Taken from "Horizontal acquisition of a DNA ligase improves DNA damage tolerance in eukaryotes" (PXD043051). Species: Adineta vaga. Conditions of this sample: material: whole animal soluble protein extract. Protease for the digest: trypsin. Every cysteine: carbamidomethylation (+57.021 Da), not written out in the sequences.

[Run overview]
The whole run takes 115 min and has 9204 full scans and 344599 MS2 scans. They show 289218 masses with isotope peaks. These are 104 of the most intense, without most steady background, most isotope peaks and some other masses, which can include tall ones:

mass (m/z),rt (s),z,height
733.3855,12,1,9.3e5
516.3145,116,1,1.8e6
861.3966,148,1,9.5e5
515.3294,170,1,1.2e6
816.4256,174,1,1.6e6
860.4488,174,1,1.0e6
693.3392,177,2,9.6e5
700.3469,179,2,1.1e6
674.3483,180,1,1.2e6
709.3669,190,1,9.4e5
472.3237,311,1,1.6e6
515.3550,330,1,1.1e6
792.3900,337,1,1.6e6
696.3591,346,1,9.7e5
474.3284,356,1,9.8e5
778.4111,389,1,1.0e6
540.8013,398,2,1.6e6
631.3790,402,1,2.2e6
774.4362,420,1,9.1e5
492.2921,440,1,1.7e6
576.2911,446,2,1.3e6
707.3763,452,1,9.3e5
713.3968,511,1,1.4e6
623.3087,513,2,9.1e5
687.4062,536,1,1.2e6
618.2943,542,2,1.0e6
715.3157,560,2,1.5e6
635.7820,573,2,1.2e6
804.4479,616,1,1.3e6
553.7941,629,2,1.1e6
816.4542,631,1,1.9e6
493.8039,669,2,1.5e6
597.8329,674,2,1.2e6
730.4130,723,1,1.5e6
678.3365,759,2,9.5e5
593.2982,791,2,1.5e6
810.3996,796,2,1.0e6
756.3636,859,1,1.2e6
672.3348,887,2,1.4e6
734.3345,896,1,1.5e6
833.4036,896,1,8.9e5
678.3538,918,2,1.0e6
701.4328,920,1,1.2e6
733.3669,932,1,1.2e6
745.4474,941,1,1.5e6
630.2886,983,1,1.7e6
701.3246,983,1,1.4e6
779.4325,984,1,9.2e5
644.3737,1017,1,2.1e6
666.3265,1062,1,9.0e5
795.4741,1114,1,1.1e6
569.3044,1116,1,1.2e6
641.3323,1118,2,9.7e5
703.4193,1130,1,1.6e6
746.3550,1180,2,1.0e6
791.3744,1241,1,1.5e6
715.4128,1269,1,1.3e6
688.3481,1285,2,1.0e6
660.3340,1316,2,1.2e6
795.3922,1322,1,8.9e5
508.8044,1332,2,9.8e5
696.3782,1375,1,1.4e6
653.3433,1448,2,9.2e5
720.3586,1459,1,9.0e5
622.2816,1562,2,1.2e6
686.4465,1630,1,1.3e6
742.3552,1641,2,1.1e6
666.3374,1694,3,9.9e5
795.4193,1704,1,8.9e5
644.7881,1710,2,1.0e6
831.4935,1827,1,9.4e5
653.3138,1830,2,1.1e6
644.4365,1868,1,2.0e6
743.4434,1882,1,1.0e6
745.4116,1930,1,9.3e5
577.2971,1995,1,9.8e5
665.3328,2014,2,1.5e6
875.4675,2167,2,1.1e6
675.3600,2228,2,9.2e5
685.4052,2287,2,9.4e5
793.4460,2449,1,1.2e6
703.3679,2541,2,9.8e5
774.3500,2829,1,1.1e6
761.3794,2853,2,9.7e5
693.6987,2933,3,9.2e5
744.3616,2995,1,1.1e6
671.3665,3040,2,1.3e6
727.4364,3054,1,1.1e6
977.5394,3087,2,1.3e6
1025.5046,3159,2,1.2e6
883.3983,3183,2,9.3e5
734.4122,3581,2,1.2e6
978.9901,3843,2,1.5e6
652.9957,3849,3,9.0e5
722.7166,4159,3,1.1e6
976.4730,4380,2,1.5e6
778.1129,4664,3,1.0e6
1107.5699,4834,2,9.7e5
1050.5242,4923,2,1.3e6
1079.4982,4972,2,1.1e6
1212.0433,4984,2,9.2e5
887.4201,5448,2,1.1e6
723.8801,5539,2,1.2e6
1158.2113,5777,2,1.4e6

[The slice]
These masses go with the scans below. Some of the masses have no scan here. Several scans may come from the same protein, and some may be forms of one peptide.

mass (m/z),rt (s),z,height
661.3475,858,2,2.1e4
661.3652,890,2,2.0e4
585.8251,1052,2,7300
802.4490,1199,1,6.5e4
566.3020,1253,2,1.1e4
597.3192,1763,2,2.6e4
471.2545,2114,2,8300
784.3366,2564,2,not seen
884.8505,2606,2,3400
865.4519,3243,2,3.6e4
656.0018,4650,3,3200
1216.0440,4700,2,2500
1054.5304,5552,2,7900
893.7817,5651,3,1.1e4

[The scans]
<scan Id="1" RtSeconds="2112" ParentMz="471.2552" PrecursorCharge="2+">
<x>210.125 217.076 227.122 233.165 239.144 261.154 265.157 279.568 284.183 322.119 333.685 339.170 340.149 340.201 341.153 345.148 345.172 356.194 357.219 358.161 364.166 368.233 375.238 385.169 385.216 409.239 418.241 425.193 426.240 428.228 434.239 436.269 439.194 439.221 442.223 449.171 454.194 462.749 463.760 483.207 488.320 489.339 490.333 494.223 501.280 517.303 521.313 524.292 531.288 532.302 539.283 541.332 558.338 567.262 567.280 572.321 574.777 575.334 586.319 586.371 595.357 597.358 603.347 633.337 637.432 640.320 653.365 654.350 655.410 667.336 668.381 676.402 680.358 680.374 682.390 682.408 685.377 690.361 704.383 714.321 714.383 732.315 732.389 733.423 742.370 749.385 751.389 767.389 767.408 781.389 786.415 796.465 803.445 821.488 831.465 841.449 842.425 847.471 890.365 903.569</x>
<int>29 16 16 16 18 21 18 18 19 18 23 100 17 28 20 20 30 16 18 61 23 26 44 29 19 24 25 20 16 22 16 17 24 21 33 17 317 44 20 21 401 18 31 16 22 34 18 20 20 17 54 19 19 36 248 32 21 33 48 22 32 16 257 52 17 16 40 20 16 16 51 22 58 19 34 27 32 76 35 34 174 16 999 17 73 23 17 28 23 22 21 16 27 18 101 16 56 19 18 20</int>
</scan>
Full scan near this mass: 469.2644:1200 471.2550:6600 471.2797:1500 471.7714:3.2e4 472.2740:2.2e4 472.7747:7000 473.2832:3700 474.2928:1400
Fragment annotation:
375.24 y3 +LSR
488.32 y4 +I
603.35 y5 +D
339.17 b3 +[-17.0265]-QIN
454.19 b4 +D
567.28 b5 +I
680.36 b6 +L
767.39 b7 +S
357.22 y3-H2O
586.32 y5-NH3
749.39 b7-H2O
539.28 a5
462.75 prec-NH3++
Candidate: [-17.0265]-QINDILSR
Conf.: 40%
Other candidates: anything else (confidence 60%)
Protein: a variant or close relative of RNA helicase (EDS130_LOCUS35711, A0A815KMK4, Adineta ricciae), if the peptide is right

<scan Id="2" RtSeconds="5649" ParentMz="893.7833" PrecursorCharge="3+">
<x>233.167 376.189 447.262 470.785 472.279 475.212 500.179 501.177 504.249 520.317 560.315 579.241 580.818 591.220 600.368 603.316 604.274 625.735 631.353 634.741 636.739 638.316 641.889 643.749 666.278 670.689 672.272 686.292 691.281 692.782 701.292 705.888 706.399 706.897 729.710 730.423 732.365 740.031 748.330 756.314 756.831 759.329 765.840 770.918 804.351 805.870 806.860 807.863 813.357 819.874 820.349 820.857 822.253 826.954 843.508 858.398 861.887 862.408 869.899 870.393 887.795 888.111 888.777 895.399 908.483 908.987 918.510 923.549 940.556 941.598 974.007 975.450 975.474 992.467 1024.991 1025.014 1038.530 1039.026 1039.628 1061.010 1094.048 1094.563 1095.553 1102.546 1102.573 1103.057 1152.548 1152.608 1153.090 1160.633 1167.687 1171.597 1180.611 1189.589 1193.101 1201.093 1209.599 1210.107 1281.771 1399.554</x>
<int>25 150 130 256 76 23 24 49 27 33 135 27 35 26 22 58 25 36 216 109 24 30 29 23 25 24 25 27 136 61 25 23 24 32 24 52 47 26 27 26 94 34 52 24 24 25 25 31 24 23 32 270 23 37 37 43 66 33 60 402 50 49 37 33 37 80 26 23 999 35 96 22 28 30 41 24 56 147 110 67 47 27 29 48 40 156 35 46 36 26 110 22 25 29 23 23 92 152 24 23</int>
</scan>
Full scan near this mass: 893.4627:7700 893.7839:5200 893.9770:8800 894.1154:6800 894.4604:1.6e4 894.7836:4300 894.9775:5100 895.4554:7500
Fragment annotation:
472.28 y4
1160.63 y10
580.82 y10++
705.89 y12++ +HI
826.95 y14++ +LE
908.48 y15++ +Y
974.01 y16++ +M
1038.53 y17++ +E
1102.55 y18++ +Q
1209.60 y20++ +DV
376.19 b3 +LFD
603.32 b5 +VQ
732.37 b6 +E
1210.11 b20++
1094.05 y18-NH3++
1095.55 b18-NH3++
1201.09 b20-H2O++
233.17 a2
887.80 prec-NH3+++
908.99 y15++ iso1
1039.03 y17++ iso1
1103.06 y18++ iso1
Candidate: LFDVQEMYLEHIQNYGLLPDLK via the M+1 peak
Conf.: 75%
Other candidates: LFDVQ[+0.9840]EMYLEHIQNYGLLPDLK (confidence 15%)
Deamidation and a 13C precursor both add about 1 Da.
Protein: RNA helicase (EDS130_LOCUS35711, A0A815KMK4, Adineta ricciae)

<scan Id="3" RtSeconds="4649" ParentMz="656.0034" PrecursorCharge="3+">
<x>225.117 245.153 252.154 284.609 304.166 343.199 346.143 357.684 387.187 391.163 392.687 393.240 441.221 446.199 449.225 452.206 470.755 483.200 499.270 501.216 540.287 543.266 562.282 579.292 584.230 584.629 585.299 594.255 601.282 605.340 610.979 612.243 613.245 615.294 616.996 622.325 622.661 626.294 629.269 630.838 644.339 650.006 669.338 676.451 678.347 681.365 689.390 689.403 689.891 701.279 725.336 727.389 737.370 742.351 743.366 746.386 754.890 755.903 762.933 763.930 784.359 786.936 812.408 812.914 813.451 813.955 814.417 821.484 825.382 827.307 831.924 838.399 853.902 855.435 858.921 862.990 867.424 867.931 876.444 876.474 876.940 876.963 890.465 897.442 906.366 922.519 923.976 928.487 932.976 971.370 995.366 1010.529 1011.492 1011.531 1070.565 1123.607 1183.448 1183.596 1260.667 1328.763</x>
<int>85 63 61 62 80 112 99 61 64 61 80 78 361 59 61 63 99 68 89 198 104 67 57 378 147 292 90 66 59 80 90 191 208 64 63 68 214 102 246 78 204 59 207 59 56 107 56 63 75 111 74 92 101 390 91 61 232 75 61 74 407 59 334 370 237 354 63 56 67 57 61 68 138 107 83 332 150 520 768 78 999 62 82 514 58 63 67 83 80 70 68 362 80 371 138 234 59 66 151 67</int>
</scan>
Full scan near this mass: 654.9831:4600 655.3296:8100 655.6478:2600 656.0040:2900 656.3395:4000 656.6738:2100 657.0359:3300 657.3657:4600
Fragment annotation:
304.17 y2 +ER
441.22 y3 +H
540.29 y4 +V
669.34 y5 +E
784.36 y6 +D
392.69 y6++
897.44 y7 +L
449.23 y7++
1010.53 y8 +I
1123.61 y9 +I
1260.67 y10 +H
630.84 y10++
681.37 y11++ +T
754.89 y12++ +F
812.41 y13++ +D
876.44 y14++ +Q
584.63 y14+++
932.98 y15++ +L
343.20 b3 +TLQ
831.92 b14++
622.33 y10-NH3++
746.39 y12-NH3++
867.42 y14-H2O++
867.93 y14-NH3++
923.98 y15-H2O++
825.38 b7-H2O
650.01 prec-H2O+++
391.16 internal QDF
499.27 internal FTHI
812.91 y13++ iso1
876.94 y14++ iso1
1011.53 y8 iso1
Candidate: TLQDFTHIILDEVHER
Conf.: 99%
Other candidates: -
Protein: RNA helicase (EDS130_LOCUS35711, A0A815KMK4, Adineta ricciae)

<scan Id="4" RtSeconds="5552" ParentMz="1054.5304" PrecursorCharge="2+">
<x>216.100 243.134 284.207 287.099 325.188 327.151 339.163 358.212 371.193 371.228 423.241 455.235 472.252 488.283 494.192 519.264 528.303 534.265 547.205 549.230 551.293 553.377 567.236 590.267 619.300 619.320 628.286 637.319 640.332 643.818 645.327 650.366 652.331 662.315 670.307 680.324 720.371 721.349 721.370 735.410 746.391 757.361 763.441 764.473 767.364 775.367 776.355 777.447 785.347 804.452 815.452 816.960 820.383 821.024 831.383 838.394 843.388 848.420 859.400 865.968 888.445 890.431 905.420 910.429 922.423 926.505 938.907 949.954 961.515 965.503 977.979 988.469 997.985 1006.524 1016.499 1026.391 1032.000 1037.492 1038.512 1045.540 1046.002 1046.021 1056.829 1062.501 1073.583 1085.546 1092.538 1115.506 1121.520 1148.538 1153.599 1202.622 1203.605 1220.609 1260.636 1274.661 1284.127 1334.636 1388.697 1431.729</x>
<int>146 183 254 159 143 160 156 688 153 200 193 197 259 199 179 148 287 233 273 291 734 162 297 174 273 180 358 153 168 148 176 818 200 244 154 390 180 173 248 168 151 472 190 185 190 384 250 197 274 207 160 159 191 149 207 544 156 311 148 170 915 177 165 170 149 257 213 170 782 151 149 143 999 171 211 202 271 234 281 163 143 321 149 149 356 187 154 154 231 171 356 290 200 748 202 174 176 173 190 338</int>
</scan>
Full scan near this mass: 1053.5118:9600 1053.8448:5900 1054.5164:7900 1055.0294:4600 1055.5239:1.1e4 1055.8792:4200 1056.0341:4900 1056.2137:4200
Fragment annotation: no assignments
Candidate: no confident match

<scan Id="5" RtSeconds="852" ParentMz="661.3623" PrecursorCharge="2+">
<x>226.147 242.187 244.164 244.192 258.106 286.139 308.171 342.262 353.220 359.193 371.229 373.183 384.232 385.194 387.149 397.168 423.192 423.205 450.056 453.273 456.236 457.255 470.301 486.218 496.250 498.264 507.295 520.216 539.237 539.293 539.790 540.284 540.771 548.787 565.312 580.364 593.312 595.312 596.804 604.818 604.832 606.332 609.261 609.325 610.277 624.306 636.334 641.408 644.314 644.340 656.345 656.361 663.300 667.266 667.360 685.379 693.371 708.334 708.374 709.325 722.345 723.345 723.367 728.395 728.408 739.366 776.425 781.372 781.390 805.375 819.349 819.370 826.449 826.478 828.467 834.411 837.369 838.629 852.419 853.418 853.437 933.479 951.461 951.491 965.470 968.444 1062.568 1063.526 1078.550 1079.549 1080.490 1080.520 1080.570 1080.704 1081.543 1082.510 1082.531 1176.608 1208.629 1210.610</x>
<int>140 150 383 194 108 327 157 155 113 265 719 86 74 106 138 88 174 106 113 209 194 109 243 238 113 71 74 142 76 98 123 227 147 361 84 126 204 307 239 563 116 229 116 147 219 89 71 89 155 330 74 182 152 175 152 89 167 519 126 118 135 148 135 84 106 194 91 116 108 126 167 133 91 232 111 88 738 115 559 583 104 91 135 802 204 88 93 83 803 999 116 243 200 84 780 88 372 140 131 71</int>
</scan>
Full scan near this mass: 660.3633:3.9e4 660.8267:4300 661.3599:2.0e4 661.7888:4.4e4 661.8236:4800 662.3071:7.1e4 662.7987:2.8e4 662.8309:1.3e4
Fragment annotation:
244.16 y2 +PK
359.19 y3 +D
496.25 y4 +H
595.31 y5 +V
781.39 y7 +DA
852.42 y8 +A
951.49 y9 +V
1080.52 y10 +E
540.77 y10++
1208.63 y11 +K
604.82 y11++
242.19 b2 +LK
371.23 b3 +E
470.30 b4 +V
656.36 b6 +AD
826.48 b8 +AV
1078.55 b10 +HD
539.79 b10++
834.41 y8-H2O
933.48 y9-H2O
1063.53 y10-NH3
353.22 b3-H2O
453.27 b4-NH3
286.14 internal VAD
308.17 internal AVH
853.42 y8 iso1
1079.55 b10 iso1
Candidate: LKEVADAVHDPK
Conf.: 99%
Other candidates: -
Protein: a variant or close relative of Uncharacterized protein (EDS130_LOCUS6839, A0A813VBR5, Adineta ricciae)

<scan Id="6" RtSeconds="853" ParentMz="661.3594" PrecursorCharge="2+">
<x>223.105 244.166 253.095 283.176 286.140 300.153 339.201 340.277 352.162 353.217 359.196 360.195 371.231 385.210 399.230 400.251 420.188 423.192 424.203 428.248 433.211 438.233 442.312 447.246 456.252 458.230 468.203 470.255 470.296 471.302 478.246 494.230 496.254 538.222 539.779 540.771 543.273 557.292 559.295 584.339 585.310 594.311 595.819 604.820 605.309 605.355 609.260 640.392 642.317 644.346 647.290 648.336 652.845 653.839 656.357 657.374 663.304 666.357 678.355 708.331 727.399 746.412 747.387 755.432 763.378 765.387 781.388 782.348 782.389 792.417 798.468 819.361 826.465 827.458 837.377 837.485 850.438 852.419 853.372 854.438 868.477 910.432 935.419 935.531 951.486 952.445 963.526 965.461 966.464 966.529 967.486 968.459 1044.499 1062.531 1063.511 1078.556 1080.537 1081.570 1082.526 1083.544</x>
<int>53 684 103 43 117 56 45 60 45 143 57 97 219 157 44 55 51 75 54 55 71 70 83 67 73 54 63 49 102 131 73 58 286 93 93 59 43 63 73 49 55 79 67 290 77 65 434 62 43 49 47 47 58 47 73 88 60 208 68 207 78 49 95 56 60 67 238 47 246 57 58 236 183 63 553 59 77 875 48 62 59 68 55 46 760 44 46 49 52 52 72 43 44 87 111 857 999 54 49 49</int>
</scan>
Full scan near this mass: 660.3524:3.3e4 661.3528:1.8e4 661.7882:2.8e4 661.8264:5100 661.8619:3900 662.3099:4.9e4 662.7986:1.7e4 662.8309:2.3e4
The same precursor as scan 5 and at about the same time. Recurring here: scan 5's y3, y4, y7, y8, y9, y10, y10++ and y11++.
Fragment annotation:
244.17 y2 +PK
359.20 y3 +D
496.25 y4 +H
666.36 y6 +AV
781.39 y7 +D
852.42 y8 +A
951.49 y9 +V
1080.54 y10 +E
540.77 y10++
604.82 y11++ +K
371.23 b3 +LKE
470.30 b4 +V
656.36 b6 +AD
727.40 b7 +A
826.47 b8 +V
963.53 b9 +H
1078.56 b10 +D
539.78 b10++
478.25 y4-H2O
648.34 y6-H2O
763.38 y7-H2O
1062.53 y10-H2O
1063.51 y10-NH3
595.82 y11-H2O++
353.22 b3-H2O
798.47 a8
935.53 a9
652.85 prec-NH3++
253.10 internal HD
286.14 internal VAD
300.15 internal EVA
352.16 internal VHD
428.25 internal KEVA
Candidate: LKEVADAVHDPK
Conf.: 99%
Other candidates: -
Protein: a variant or close relative of Uncharacterized protein (EDS130_LOCUS6839, A0A813VBR5, Adineta ricciae)

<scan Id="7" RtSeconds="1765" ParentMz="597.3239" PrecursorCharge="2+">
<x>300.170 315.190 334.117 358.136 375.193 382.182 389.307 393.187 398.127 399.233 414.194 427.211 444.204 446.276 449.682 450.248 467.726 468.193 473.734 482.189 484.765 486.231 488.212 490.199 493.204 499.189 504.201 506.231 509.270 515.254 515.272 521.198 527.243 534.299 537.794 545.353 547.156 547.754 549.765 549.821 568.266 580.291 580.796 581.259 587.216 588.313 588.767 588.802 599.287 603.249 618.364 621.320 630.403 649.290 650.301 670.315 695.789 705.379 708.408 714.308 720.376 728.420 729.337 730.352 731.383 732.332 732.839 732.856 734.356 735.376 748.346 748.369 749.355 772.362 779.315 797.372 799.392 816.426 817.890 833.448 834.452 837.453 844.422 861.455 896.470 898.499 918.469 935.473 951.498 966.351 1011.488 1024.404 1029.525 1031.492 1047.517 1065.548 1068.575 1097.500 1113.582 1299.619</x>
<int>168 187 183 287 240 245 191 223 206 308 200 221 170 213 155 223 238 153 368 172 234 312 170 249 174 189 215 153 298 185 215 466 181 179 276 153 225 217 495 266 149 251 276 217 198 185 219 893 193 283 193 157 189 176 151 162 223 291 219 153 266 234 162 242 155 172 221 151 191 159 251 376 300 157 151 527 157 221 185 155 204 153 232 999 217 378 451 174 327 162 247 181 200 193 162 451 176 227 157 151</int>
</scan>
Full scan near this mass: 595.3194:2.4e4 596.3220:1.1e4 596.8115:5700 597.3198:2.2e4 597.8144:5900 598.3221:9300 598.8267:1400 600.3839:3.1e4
Fragment annotation:
446.28 y3 +LWK
545.35 y4 +V
708.41 y5 +Y
837.45 y6 +E
951.50 y7 +N
1065.55 y8 +N
486.23 b4
649.29 b5 +Y
748.37 b6 +V
861.46 b7 +L
1047.52 b8 +W
730.35 b6-H2O
844.42 b7-NH3
1029.53 b8-H2O
515.25 b8-H2O++
833.45 a7
588.31 prec-H2O++
588.80 prec-NH3++
358.14 internal NNE
521.20 internal NNEY
Candidate: KNNEYVLWK
Conf.: 99%
Other candidates: -
Protein: Uncharacterized protein (EDS130_LOCUS6839, A0A813VBR5, Adineta ricciae)

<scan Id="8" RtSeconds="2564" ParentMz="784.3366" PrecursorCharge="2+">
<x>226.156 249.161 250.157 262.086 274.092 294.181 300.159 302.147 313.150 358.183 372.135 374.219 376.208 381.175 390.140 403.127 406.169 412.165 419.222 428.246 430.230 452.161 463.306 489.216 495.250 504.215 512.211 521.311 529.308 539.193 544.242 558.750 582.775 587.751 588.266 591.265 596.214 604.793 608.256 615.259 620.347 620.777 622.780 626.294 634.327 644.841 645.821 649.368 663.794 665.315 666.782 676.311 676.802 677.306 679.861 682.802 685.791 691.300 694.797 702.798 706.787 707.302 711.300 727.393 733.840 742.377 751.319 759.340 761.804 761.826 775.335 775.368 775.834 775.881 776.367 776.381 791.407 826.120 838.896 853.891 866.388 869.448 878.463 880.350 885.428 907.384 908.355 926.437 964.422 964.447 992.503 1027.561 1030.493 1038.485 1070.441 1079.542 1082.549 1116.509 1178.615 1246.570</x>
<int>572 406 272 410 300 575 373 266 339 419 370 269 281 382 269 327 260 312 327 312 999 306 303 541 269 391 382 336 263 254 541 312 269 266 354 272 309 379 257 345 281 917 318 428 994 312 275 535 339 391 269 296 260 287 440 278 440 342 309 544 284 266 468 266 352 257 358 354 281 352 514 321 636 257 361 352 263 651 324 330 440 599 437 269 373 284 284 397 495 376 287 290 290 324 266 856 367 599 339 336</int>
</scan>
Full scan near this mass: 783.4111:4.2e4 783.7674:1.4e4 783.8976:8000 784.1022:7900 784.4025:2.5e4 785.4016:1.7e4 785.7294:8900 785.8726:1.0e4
Fragment annotation:
294.18 y2 +FK
521.31 y4 +NL
649.37 y5 +Q
869.45 y7 +GY
1116.51 y9 +SC
558.75 y9++
622.78 y10++ +Q
702.80 y11++ +C
452.16 b3 +YCQ
539.19 b4 +S
775.34 prec-H2O++
775.83 prec-NH3++
Candidate: YCQSCGYQNLFK
Conf.: 90%
Other candidates: -
Protein: Selenoprotein T (XAT740_LOCUS18864, A0A814PUM6, Adineta ricciae)

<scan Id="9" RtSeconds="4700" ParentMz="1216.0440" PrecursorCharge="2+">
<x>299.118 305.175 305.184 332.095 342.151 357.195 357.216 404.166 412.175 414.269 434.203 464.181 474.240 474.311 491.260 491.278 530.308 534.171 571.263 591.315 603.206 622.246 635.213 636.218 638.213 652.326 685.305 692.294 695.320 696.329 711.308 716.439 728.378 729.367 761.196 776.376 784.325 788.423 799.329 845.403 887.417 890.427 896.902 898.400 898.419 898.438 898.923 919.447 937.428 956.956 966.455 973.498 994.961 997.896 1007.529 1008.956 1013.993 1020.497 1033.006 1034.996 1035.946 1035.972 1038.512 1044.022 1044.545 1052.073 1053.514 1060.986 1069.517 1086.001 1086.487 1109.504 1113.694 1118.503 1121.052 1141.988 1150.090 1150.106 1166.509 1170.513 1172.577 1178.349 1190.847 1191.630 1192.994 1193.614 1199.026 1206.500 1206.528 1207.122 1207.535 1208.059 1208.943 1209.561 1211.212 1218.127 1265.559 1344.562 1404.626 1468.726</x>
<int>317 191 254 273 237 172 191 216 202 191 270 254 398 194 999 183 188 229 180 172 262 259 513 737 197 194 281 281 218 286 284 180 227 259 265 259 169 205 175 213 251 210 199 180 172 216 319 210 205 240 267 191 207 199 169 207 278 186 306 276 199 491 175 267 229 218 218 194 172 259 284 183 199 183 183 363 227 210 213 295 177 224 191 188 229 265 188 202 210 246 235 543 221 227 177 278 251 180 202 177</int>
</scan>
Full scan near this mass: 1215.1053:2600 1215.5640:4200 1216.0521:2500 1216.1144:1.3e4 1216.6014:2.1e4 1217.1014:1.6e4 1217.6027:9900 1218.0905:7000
Fragment annotation:
305.18 y3 +ASK
491.26 y4 +W
1191.63 y10
1468.73 y12 +NY
898.44 y15++ +PET
1035.97 y17++ +CD
635.21 b5
474.24 y4-NH3
776.38 y13-H2O++
342.15 b3-H2O
1206.53 prec-H2O++
636.22 b5 iso1
Candidate: EMVCDPETNYSCLQLVWASK via the M+1 peak
Conf.: 55%
Other candidates: anything else (confidence 45%)
Protein: RNA helicase (EDS130_LOCUS35711, A0A815KMK4, Adineta ricciae), if the peptide is right

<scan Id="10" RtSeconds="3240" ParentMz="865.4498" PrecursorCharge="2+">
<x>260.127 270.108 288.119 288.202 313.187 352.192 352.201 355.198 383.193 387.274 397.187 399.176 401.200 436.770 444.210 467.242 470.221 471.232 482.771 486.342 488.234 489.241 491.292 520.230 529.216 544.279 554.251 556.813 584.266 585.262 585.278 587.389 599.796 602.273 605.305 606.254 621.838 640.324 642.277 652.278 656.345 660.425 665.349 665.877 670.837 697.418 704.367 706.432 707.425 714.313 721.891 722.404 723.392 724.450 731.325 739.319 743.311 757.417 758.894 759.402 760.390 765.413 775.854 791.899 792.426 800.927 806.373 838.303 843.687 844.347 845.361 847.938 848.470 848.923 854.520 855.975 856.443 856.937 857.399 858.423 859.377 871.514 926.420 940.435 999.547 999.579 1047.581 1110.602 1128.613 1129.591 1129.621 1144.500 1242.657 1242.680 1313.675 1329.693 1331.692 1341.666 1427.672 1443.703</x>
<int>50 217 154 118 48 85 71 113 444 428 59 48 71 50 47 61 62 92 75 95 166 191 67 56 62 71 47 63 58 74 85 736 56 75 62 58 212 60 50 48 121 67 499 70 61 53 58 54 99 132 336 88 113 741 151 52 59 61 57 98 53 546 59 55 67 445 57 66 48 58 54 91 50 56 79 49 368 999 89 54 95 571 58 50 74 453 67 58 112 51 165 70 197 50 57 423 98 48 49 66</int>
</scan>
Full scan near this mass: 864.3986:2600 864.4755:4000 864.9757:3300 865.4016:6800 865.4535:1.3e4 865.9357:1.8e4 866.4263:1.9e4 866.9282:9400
Fragment annotation: no assignments
Candidate: none found

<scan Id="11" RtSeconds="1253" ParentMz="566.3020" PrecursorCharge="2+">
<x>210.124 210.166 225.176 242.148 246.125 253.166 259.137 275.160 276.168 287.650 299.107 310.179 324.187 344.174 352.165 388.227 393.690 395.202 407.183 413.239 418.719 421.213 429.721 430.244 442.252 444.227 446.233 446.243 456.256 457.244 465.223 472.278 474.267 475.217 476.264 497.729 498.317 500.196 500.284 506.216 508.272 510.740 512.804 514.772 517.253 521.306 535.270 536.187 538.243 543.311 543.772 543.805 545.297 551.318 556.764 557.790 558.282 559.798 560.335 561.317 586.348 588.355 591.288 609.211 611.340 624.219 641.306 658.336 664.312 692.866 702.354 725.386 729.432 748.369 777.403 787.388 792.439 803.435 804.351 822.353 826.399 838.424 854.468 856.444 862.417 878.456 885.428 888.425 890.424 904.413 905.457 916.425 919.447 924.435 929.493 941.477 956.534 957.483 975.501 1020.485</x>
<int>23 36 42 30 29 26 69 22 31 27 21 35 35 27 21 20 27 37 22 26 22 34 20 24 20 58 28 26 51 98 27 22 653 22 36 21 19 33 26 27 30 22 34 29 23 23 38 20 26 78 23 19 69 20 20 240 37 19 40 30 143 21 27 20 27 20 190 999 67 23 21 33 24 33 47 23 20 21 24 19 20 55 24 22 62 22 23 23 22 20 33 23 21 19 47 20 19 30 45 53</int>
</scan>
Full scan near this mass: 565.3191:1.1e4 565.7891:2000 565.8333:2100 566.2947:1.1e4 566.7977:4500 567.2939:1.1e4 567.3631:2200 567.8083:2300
Fragment annotation:
276.17 y2 +TR
474.27 y4 +PT
862.42 y7 +CLD
975.50 y8 +I
543.31 b4
658.34 b5 +D
856.44 b7 +PT
957.48 b8 +T
259.14 y2-NH3
456.26 y4-H2O
457.24 y4-NH3
253.17 b2-NH3
641.31 b5-NH3
838.42 b7-H2O
929.49 a8
557.79 prec-NH3++
Candidate: RICLDPTTR
Conf.: 90%
Other candidates: -
Protein: Uncharacterized protein (OKA104_LOCUS17147, A0A819A5G0, Adineta steineri)

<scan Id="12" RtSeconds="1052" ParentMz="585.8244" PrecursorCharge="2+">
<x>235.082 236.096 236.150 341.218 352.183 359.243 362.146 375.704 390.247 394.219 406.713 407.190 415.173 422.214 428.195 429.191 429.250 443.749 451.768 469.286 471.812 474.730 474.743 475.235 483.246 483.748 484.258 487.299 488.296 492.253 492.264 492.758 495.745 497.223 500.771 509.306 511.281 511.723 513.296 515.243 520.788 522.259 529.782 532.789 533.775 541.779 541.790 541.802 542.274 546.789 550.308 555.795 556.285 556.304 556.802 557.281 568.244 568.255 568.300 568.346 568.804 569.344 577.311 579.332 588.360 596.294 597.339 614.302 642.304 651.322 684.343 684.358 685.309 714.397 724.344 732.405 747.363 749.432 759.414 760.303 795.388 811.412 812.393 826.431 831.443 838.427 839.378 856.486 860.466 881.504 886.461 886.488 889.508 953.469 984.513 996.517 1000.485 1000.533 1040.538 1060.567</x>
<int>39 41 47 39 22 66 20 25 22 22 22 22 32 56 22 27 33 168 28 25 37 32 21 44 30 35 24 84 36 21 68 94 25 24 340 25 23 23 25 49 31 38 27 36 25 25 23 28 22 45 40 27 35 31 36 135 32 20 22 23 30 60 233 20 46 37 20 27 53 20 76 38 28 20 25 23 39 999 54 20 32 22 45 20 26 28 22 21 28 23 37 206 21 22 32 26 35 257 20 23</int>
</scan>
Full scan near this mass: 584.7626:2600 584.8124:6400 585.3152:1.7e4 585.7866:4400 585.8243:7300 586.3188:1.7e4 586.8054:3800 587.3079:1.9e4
Fragment annotation:
359.24 y3 +IAR
487.30 y4 +Q
749.43 y6 +YV
886.49 y7 +H
443.75 y7++
1000.53 y8 +N
500.77 y8++
550.31 y9++ +V
422.21 b4
684.34 b6 +YV
812.39 b7 +Q
406.71 b7++
996.52 b9 +IA
469.29 y4-H2O
569.34 y5-NH3
732.41 y6-NH3
492.25 y8-NH3++
541.79 y9-NH3++
568.26 b5-NH3
795.39 b7-NH3
394.22 a4
577.31 prec-NH3++
341.22 internal VQI
415.17 internal NHY
Candidate: AVNHYVQIAR
Conf.: 95%
Other candidates: -
Protein: Uncharacterized protein (EDS130_LOCUS6839, A0A813VBR5, Adineta ricciae)

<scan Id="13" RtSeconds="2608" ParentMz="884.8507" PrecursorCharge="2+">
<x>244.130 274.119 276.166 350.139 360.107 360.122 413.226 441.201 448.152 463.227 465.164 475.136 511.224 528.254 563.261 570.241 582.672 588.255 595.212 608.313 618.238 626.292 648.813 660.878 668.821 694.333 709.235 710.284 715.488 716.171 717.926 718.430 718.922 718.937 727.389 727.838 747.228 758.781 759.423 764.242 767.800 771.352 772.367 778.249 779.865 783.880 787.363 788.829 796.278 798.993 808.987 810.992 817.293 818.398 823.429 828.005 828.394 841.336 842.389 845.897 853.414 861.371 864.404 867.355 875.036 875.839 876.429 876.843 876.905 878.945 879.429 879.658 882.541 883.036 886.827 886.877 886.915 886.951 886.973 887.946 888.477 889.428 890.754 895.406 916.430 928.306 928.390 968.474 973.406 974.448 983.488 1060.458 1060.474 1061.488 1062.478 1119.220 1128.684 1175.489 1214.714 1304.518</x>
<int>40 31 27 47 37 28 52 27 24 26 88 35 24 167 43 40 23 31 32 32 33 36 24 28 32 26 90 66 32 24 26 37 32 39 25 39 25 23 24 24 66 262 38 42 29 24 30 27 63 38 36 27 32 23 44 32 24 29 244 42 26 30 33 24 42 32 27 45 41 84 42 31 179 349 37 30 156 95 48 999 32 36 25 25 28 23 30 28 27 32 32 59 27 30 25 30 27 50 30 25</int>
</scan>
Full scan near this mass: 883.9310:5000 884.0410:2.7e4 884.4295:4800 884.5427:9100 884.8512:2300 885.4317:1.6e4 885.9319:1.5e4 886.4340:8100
Fragment annotation:
276.17 y2 +TR
413.23 y3 +H
528.25 y4 +D
771.35 y6 +GW
842.39 y7 +A
1060.46 y9 +SM
1175.49 y10 +D
588.26 y10++
1304.52 y11 +E
710.28 y12++ +D
767.80 y13++ +D
841.34 y14++ +F
350.14 b3 +SFD
465.16 b4 +D
709.24 b6 +ED
796.28 b7 +S
511.22 y4-NH3
758.78 y13-H2O++
778.25 b7-H2O
875.84 prec-H2O++
360.11 internal DDE
Candidate: SFDDEDSMAGWDHTR
Conf.: 99%
Other candidates: -
Protein: a variant or close relative of RNA helicase (EDS130_LOCUS35711, A0A815KMK4, Adineta ricciae)

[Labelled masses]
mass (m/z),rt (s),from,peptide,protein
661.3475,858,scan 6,LKEVADAVHDPK,a variant or close relative of Uncharacterized protein (A0A813VBR5)
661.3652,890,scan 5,LKEVADAVHDPK,a variant or close relative of Uncharacterized protein (A0A813VBR5)
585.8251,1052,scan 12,AVNHYVQIAR,Uncharacterized protein (A0A813VBR5)
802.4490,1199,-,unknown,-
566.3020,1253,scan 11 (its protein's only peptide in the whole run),RICLDPTTR,Uncharacterized protein (A0A819A5G0) (rests on one peptide)
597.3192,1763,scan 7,KNNEYVLWK,Uncharacterized protein (A0A813VBR5)
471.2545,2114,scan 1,[-17.0265]-QINDILSR (only a guess),"a variant or close relative of RNA helicase (A0A815KMK4), if the peptide is right"
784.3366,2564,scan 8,YCQSCGYQNLFK,Selenoprotein T (A0A814PUM6)
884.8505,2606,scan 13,SFDDEDSMAGWDHTR,a variant or close relative of RNA helicase (A0A815KMK4)
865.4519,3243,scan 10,unknown,-
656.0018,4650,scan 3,TLQDFTHIILDEVHER,RNA helicase (A0A815KMK4)
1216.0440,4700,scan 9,EMVCDPETNYSCLQLVWASK via the M+1 peak (uncertain),"RNA helicase (A0A815KMK4), if the peptide is right"
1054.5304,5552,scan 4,unknown,-
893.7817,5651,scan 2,LFDVQEMYLEHIQNYGLLPDLK via the M+1 peak (uncertain),RNA helicase (A0A815KMK4)

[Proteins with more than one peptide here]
- Scans 2, 3 and 13: 3 peptides of RNA helicase (EDS130_LOCUS35711, A0A815KMK4, Adineta ricciae) or of its close relatives. Scans 1 and 9 may belong here too.
- Scans 5, 6, 7 and 12: 3 peptides of Uncharacterized protein (EDS130_LOCUS6839, A0A813VBR5, Adineta ricciae) or of its close relatives.